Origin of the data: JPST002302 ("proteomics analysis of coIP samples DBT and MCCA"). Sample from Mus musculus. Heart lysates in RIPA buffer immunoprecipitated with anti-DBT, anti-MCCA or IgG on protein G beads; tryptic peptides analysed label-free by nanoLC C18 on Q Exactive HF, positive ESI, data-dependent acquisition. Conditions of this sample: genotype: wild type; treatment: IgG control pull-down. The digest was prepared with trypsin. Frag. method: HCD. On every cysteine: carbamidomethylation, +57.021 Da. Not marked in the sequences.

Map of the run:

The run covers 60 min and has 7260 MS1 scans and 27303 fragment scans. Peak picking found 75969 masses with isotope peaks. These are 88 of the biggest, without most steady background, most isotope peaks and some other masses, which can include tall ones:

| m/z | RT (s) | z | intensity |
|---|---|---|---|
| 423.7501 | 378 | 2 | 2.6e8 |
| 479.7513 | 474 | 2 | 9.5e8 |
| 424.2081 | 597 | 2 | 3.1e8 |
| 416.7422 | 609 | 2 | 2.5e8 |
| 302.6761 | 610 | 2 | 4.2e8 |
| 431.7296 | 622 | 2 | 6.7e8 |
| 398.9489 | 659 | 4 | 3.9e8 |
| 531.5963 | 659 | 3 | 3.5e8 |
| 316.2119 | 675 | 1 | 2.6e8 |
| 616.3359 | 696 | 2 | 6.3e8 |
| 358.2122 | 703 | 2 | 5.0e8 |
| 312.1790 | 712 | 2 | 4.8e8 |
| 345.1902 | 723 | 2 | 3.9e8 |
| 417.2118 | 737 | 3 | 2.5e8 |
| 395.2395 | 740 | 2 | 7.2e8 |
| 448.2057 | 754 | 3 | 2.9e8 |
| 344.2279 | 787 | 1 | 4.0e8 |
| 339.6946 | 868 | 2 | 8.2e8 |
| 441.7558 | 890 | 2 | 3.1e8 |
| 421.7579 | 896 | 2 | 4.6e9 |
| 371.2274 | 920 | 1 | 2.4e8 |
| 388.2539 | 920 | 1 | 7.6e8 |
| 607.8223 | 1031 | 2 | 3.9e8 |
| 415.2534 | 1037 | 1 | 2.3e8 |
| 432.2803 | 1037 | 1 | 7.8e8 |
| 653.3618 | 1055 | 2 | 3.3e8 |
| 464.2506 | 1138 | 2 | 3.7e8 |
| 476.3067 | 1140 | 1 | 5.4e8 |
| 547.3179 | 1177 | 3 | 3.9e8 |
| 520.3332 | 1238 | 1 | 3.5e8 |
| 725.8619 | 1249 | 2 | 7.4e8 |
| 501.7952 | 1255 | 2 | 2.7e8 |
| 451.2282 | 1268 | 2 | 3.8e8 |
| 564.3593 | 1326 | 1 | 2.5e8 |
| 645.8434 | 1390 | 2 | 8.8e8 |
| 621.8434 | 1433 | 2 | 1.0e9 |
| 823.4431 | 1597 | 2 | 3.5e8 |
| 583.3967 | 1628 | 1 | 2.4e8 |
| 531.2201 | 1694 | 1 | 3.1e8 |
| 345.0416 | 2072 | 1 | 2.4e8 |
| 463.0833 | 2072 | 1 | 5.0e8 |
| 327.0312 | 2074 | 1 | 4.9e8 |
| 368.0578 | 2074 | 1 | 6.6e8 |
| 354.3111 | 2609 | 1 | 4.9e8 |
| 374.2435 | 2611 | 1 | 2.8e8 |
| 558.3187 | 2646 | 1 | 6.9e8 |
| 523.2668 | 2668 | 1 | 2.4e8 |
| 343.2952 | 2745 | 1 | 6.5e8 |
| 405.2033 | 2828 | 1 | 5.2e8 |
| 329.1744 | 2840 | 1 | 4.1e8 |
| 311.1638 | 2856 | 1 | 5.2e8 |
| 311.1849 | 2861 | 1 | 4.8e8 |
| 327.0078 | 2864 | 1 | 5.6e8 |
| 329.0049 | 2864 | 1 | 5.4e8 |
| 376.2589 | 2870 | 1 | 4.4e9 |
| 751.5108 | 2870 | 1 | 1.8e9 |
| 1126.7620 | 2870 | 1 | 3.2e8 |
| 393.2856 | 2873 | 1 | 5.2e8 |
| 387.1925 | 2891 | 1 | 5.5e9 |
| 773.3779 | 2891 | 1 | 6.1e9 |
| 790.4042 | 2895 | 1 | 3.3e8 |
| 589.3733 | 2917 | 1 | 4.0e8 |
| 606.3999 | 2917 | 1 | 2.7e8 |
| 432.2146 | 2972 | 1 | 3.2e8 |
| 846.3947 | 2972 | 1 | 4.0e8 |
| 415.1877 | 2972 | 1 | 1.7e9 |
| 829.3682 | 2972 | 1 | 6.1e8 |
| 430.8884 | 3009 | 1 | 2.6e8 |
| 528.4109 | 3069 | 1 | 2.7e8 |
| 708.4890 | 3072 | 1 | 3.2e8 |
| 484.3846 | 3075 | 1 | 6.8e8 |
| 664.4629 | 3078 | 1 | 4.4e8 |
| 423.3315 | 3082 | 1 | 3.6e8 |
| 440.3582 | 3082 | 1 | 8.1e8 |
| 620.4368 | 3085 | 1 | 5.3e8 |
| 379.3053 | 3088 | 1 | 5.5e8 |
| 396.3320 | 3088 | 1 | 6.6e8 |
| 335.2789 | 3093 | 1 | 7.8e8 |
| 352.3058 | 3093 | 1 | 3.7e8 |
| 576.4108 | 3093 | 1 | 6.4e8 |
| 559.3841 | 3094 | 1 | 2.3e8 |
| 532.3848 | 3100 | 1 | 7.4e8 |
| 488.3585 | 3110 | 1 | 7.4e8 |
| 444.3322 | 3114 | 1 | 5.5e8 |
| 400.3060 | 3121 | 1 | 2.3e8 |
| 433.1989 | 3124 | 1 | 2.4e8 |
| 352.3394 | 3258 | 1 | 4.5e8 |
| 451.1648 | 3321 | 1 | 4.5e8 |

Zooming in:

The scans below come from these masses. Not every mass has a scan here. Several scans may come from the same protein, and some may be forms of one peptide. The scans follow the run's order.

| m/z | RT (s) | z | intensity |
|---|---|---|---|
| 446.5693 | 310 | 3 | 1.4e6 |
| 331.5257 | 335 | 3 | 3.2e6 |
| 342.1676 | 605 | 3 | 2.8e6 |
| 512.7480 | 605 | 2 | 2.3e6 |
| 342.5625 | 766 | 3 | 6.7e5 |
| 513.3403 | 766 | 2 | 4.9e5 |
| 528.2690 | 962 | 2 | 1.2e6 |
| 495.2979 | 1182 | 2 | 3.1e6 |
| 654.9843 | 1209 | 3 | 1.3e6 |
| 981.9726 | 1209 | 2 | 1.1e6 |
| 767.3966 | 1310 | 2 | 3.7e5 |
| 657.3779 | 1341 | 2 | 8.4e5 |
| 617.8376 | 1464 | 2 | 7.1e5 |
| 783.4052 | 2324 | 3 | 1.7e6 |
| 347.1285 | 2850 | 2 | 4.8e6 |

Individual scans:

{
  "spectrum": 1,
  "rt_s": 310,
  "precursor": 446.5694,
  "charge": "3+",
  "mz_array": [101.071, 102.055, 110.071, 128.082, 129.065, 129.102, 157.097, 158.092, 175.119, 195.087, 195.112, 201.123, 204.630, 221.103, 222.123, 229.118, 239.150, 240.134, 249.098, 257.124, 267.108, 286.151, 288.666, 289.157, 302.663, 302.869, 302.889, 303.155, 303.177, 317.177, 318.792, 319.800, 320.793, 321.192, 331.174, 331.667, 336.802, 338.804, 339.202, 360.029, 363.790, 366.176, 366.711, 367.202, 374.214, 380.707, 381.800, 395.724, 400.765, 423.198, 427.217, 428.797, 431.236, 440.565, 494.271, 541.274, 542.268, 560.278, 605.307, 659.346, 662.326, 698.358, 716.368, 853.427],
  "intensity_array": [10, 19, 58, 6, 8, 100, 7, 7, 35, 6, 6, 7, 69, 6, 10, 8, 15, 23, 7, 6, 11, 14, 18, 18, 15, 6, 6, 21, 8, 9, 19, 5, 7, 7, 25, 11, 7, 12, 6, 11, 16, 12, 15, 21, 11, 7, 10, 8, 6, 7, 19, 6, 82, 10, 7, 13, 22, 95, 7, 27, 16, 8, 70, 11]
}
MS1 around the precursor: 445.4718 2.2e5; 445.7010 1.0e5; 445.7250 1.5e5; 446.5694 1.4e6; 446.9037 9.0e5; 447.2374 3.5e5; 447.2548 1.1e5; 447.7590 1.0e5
Peak labels: y1 +R = 175.119 | y2 +Q = 303.177 | y3 +A = 374.214 | y4 +G = 431.236 | y5 +E = 560.278 | y6 +V = 659.346 | y7 +G = 716.368 | y8 +H = 853.427 | y8(2+) = 427.217 | y10(2+) +VE = 541.274 | y1-17 = 158.092 | y2-17 = 286.151 | y5-18 = 542.268 | y7-18 = 698.358 | b2-18 = 239.150 | b2-17 = 240.134 | b3-17 = 339.202 | b5-17 = 605.307 | b5-18(2+) = 302.663 | b5-17(2+) = 303.155 | b6-17 = 662.326 | b6-18(2+) = 331.174 | b6-17(2+) = 331.667 | b7-18(2+) = 380.707 | a1 = 101.071 | precursor-18(3+) = 440.565 | int GA = 129.065 | int GV-28 = 129.102 | int GV = 157.097 | int HG = 195.087 | int VE-28 = 201.123 | int VE = 229.118 | int EH-18 = 249.098 | int GAQ = 257.124 | int EH = 267.108 | int VEH = 366.176 | int VEHG = 423.198 | int KVEH = 494.271 | imm. E = 102.055 | imm. H = 110.071
Ranked matches:
1) QKVEHGVEGAQR	0.99

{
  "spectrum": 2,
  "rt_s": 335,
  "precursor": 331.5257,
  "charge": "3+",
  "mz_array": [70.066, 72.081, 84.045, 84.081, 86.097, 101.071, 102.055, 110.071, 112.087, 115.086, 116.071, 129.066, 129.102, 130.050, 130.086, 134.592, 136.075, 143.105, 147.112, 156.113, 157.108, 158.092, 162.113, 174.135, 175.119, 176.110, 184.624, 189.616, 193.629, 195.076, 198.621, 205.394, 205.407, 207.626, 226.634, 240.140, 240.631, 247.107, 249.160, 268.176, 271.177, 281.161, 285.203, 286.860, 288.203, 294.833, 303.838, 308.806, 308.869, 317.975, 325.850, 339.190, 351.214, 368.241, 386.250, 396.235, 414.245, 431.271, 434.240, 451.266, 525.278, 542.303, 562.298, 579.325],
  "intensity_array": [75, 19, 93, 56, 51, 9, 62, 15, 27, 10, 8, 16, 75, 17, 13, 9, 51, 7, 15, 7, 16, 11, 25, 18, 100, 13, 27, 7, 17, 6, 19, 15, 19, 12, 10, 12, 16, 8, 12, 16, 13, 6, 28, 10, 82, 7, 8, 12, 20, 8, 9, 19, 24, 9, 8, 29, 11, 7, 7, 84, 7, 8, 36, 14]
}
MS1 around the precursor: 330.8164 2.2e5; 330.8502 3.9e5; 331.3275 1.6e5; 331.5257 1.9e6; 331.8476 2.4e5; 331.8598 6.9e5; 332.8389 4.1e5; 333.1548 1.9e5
Peak labels: y1 +R = 175.119 | y2 +I = 288.203 | y3 +Y = 451.266 | y4 +Q = 579.325 | b2 +RK = 285.203 | b2(2+) = 143.105 | b3 +E = 414.245 | b3(2+) = 207.626 | b4 +Q = 542.303 | y1-18 = 157.108 | y1-17 = 158.092 | y2-17 = 271.177 | y3-17 = 434.240 | y4-17 = 562.298 | b2-17 = 268.176 | b2-17(2+) = 134.592 | b3-18 = 396.235 | b3-18(2+) = 198.621 | b4-17 = 525.278 | a3 = 386.250 | precursor-17(3+) = 325.850 | imm. E-18 = 84.045 | imm. K-17 = 84.081 | imm. L/I = 86.097 | imm. Q = 101.071 | imm. E = 102.055 | imm. R-17 = 112.087 | imm. Y = 136.075
Ranked matches:
1) RKEQYIR	0.98

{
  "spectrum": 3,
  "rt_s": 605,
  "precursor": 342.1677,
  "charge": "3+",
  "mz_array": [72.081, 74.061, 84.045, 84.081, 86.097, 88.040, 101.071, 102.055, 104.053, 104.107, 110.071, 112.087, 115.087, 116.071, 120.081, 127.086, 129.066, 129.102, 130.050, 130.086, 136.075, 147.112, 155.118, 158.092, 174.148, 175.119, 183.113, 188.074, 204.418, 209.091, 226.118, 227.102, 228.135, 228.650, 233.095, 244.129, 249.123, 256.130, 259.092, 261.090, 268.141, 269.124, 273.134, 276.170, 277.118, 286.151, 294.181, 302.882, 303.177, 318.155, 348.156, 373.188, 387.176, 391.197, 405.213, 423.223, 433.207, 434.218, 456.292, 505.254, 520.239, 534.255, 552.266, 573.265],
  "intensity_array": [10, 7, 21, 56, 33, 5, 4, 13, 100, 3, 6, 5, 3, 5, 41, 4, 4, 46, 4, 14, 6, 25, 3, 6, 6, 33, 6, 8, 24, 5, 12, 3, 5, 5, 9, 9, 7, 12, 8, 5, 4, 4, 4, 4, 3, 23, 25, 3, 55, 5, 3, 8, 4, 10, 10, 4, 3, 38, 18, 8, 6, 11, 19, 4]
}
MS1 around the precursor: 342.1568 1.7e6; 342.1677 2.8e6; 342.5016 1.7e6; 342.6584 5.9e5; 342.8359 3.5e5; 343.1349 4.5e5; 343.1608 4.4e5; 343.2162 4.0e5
Peak labels: y1 +R = 175.119 | y2 +Q = 303.177 | y3 +M = 434.218 | y4 +A = 505.254 | b2 +DK = 244.129 | b3 +F = 391.197 | b4 +E = 520.239 | y1-17 = 158.092 | y2-17 = 286.151 | b2-18 = 226.118 | b2-17 = 227.102 | b3-18 = 373.188 | b5-18 = 573.265 | a1 = 88.040 | int FE-28 = 249.123 | int KF = 276.170 | int FE = 277.118 | int FEA = 348.156 | int KFE = 405.213 | imm. E-18 = 84.045 | imm. K-17 = 84.081 | imm. Q = 101.071 | imm. E = 102.055 | imm. M = 104.053 | imm. R-17 = 112.087 | imm. F = 120.081
Ranked matches:
1) DKFEAMQR	0.98

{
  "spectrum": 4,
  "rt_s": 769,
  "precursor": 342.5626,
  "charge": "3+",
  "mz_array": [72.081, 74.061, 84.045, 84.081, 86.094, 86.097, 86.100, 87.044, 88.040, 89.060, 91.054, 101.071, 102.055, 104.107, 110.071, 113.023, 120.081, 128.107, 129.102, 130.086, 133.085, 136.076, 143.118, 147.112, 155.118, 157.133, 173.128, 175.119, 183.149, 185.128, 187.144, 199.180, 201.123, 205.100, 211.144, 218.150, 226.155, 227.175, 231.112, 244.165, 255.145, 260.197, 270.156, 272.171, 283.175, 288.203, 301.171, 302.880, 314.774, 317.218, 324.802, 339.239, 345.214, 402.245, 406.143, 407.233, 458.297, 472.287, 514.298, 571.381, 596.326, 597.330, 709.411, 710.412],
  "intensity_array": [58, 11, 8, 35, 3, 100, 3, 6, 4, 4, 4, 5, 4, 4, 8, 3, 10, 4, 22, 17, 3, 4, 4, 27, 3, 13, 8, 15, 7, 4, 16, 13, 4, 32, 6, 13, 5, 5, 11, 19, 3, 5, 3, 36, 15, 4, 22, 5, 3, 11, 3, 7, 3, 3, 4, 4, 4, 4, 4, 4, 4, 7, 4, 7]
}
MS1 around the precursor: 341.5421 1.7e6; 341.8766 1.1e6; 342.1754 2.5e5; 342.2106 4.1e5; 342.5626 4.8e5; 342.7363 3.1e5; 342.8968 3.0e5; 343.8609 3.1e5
Peak labels: y1 +K = 147.112 | y1(2+) = 74.061 | y2 +A = 218.150 | y3 +V = 317.218 | b2 +KP = 226.155 | b3 +L = 339.239 | y1-18 = 129.102 | y1-17 = 130.086 | y2-17 = 201.123 | imm. V = 72.081 | imm. K-17 = 84.081 | imm. L/I = 86.097
Ranked matches:
1) KPLIGTVVAK	0.98

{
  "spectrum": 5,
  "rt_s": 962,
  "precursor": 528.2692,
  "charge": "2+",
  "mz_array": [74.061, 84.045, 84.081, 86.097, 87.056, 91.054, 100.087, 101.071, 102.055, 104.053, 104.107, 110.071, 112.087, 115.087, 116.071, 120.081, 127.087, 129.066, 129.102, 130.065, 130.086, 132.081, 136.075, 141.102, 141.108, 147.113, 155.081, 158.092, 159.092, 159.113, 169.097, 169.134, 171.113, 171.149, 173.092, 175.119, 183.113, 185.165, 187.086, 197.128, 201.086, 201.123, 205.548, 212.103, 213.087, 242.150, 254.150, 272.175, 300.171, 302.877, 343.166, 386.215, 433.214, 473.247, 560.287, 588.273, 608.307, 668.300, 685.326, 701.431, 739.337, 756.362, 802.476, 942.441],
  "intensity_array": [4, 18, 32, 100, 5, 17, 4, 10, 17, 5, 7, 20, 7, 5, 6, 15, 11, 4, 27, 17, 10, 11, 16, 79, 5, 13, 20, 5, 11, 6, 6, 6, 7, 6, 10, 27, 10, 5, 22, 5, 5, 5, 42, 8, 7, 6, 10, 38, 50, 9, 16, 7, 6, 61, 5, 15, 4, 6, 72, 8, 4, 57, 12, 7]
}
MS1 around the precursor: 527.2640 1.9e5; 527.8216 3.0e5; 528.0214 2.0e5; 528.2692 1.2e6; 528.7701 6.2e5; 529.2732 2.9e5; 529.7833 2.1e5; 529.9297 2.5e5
Peak labels: y1 +R = 175.119 | y3 +PN = 386.215 | y4 +S = 473.247 | y5 +D = 588.273 | y6 +P = 685.326 | y6(2+) = 343.166 | y7 +A = 756.362 | y8 +W = 942.441 | b2 +LW = 300.171 | y1-17 = 158.092 | y6-17 = 668.300 | y7-17 = 739.337 | a2 = 272.175 | int AP-28 = 141.102 | int AP = 169.097 | int PN = 212.103 | int PD = 213.087 | imm. L/I = 86.097 | imm. N = 87.056 | imm. R-17 = 112.087 | imm. W = 159.092
Ranked matches:
1) LWAPDSPNR	0.99

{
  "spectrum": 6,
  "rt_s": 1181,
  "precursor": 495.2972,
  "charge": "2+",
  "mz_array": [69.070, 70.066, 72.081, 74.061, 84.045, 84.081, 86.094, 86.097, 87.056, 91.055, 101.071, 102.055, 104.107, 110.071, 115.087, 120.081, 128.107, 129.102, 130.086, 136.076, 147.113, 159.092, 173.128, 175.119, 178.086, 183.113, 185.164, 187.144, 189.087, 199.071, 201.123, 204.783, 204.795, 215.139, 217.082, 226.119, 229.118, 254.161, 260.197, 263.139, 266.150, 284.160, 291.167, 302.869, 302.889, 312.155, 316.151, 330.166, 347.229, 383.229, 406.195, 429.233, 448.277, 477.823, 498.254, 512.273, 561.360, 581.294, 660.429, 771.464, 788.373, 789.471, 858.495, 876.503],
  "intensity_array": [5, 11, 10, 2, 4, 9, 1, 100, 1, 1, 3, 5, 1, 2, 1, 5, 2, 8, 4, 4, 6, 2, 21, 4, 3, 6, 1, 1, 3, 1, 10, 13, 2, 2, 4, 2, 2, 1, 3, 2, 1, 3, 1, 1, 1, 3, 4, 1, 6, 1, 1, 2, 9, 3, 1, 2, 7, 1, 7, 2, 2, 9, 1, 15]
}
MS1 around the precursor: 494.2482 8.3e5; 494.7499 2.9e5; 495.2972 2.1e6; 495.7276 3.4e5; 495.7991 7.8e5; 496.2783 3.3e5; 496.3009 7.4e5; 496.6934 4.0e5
Peak labels: y1 +K = 147.113 | y2 +L = 260.197 | y3 +S = 347.229 | y4 +T = 448.277 | y5 +L = 561.360 | y6 +V = 660.429 | y7 +E = 789.471 | y8 +S = 876.503 | b2 +IS = 201.123 | b3 +E = 330.166 | b4 +V = 429.233 | y1-18 = 129.102 | y1-17 = 130.086 | y7-18 = 771.464 | y8-18 = 858.495 | b2-18 = 183.113 | b3-18 = 312.155 | a2 = 173.128 | int LT-28 = 187.144 | int TS = 189.087 | int SE-18 = 199.071 | int LT = 215.139 | int SE = 217.082 | int EV = 229.118 | int SEV = 316.151 | imm. V = 72.081 | imm. T = 74.061 | imm. E-18 = 84.045 | imm. K-17 = 84.081 | imm. L/I = 86.097 | imm. E = 102.055
Ranked matches:
1) ISEVLTSLK	0.99

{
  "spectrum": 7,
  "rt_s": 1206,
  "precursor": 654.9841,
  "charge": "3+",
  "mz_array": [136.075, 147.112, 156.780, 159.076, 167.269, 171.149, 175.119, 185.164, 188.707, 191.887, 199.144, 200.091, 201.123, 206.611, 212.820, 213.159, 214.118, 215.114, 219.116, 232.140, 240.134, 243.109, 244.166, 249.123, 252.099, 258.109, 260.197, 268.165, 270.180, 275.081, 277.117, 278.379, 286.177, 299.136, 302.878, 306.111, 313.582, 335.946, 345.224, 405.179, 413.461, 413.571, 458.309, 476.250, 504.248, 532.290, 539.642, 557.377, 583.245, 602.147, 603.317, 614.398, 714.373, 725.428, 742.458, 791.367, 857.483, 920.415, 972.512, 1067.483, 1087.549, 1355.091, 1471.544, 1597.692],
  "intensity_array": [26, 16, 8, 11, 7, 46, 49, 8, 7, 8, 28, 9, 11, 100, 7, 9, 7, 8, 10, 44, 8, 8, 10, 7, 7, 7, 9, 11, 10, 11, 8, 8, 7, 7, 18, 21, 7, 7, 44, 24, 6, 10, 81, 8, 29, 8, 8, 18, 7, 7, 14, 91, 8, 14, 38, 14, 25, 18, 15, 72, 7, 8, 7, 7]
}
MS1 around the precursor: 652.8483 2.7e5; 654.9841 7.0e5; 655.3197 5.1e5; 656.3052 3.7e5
Peak labels: y1 +R = 175.119 | y2 +G = 232.140 | y3 +L = 345.224 | y4 +L = 458.309 | y5 +V = 557.377 | y6 +G = 614.398 | y7 +Q = 742.458 | y8 +D = 857.483 | y9 +D = 972.512 | b2 +VV = 199.144 | b3 +S = 286.177 | b5 +AM[Oxidation] = 504.248 | b6 +V = 603.317 | y2-17 = 215.114 | y7-17 = 725.428 | b3-18 = 268.165 | a2 = 171.149 | a5 = 476.250 | int SA = 159.076 | int VL-28 = 185.164 | int VL = 213.159 | int VN = 214.118 | int GVL = 270.180 | int NC = 275.081 | int SAM[Oxidation] = 306.111 | int VSAM[Oxidation] = 405.179
Ranked matches:
1) VVSAM[Oxidation]VNCNDDQGVLLGR	0.99

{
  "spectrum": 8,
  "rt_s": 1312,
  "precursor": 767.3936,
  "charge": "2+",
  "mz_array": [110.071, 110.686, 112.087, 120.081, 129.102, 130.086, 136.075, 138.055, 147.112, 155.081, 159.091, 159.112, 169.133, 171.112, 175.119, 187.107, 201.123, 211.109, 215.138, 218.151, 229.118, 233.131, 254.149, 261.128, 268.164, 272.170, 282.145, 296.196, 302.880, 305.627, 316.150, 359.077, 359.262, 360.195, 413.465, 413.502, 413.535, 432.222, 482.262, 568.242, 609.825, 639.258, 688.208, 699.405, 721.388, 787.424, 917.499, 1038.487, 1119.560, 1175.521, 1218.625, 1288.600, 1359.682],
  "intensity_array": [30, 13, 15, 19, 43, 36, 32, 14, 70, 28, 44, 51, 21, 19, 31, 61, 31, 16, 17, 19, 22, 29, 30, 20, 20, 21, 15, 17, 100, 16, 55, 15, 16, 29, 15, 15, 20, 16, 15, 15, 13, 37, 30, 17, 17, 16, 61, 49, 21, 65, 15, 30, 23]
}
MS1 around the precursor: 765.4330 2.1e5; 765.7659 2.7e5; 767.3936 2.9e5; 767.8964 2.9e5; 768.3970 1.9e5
Peak labels: y1 +K = 147.112 | y3 +LV = 359.262 | y7 = 721.388 | y9 +PV = 917.499 | y11 +SD = 1119.560 | y12 +V = 1218.625 | y12(2+) = 609.825 | b2 +SV = 187.107 | b3 +E = 316.150 | b12 = 1175.521 | b13 +L = 1288.600 | y1-18 = 129.102 | y1-17 = 130.086 | a2 = 159.112 | int VPA = 268.164
Ranked matches:
1) SVEVSDPVPAGDLVK, carrying a sodium ion in place of a proton (+21.982 Da) at an undetermined site	0.90

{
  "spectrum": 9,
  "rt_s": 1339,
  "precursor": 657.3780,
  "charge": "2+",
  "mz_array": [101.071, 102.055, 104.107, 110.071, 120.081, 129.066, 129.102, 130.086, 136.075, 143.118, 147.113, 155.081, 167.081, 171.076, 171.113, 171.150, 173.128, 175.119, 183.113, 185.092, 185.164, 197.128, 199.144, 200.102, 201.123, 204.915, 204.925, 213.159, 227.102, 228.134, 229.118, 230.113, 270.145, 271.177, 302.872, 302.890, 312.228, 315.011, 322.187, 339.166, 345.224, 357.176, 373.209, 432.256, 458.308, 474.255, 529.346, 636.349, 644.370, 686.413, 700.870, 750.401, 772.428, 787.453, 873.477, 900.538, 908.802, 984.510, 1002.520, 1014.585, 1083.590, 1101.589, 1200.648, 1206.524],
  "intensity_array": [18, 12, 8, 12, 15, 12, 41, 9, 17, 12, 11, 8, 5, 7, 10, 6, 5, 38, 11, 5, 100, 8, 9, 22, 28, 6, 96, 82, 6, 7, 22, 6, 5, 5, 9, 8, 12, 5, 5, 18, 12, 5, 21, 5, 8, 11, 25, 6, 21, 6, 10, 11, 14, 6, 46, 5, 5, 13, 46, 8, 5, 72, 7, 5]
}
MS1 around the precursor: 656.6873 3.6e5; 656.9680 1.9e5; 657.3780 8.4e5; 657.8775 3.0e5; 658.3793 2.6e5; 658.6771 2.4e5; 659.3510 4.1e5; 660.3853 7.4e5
Peak labels: y1 +R = 175.119 | y3 +GL = 345.224 | y4 +L = 458.308 | y5 +A = 529.346 | y6 +D = 644.370 | y7 +Q = 772.428 | y8 +T = 873.477 | y9 +E = 1002.520 | y10 +V = 1101.589 | y11 +V = 1200.648 | b2 +IV = 213.159 | b3 +V = 312.228 | y2-17 = 271.177 | y9-18 = 984.510 | a2 = 185.164 | int LG-28 = 143.118 | int LG = 171.113 | int VV-28 = 171.150 | int VV = 199.144 | int VE-28 = 201.123 | int VE = 229.118 | int TQ = 230.113 | int DALG = 357.176 | imm. Q = 101.071 | imm. E = 102.055
Ranked matches:
1) IVVETQDALGLR	0.99

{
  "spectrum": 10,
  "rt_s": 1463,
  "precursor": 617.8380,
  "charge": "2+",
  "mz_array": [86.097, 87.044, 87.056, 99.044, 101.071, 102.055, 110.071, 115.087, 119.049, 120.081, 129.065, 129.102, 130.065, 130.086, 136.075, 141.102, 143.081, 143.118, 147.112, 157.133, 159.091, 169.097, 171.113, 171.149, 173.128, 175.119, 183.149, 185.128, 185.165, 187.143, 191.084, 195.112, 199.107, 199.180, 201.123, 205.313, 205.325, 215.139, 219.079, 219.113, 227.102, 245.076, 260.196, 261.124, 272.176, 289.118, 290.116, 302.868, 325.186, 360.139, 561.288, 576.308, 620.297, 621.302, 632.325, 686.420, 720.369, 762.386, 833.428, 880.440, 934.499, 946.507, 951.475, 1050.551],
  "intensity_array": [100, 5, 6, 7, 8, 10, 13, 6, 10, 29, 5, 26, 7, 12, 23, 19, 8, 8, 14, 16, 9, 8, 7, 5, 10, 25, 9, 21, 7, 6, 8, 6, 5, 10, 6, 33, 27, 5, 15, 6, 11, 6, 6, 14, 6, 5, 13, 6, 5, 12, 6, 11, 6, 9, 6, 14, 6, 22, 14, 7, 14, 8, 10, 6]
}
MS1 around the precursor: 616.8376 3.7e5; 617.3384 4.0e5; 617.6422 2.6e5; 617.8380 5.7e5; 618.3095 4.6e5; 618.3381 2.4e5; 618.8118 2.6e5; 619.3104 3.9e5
Peak labels: y1 +K = 147.112 | y5 = 561.288 | y6 +A = 632.325 | y8 +TF = 880.440 | y9 +A = 951.475 | y10 +V = 1050.551 | b2 +LA = 185.128 | y1-18 = 129.102 | y1-17 = 130.086 | a2 = 157.133 | imm. L/I = 86.097 | imm. E = 102.055 | imm. F = 120.081
Ranked matches:
1) LAVATFAGIEN[Deamidated]K	0.85

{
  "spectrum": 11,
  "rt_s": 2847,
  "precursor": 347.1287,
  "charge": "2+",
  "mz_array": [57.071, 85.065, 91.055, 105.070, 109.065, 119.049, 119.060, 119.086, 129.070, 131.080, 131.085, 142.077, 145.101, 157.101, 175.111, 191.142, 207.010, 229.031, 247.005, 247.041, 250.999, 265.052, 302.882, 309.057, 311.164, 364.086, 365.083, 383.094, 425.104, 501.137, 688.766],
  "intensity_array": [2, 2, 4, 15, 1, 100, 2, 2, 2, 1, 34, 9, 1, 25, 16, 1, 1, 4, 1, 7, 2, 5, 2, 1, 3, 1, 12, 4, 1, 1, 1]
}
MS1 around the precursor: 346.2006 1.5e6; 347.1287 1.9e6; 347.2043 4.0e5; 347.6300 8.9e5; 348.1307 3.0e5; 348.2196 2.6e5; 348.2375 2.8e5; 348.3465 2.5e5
Peak labels: -
Ranked matches: none found

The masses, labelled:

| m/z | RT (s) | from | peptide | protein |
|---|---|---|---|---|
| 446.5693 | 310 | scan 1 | QKVEHGVEGAQR | Jph2 |
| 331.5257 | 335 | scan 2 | RKEQYIR | Nexn |
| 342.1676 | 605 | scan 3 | DKFEAMQR | Nexn |
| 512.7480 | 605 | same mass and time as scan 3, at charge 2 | DKFEAMQR | Nexn |
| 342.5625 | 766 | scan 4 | KPLIGTVVAK | Cdh5 |
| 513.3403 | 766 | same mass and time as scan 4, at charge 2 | KPLIGTVVAK | Cdh5 |
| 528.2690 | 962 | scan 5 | LWAPDSPNR | Plaa |
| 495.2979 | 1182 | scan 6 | ISEVLTSLK | Mylk3 |
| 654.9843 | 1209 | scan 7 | VVSAM[Oxidation]VNCNDDQGVLLGR | Tgm2 |
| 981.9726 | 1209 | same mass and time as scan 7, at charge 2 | VVSAM[Oxidation]VNCNDDQGVLLGR | Tgm2 |
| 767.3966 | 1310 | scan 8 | SVEVSDPVPAGDLVK, carrying a sodium ion in place of a proton (+21.982 Da) at an undetermined site | Tgm2 |
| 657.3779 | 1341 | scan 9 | IVVETQDALGLR | Cdh5 |
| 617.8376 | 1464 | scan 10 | LAVATFAGIEN[Deamidated]K | Slc25a13 |
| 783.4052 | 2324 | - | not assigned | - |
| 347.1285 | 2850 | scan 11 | not assigned | - |

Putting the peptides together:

- Scans 2 and 3: 2 peptides of Nexilin (Nexn, A0A0G2JEX1). These scans cover residues 33-40 and 57-63 of its 671 residues.
- Scans 4 and 9: 2 peptides of Cadherin-5 (Cdh5, P55284). These scans cover residues 223-234 and 386-395 of its 784 residues.
- Scans 7 and 8: 2 peptides of Protein-glutamine gamma-glutamyltransferase 2 (Tgm2, P21981). These scans cover residues 223-240 and 634-648 of its 686 residues.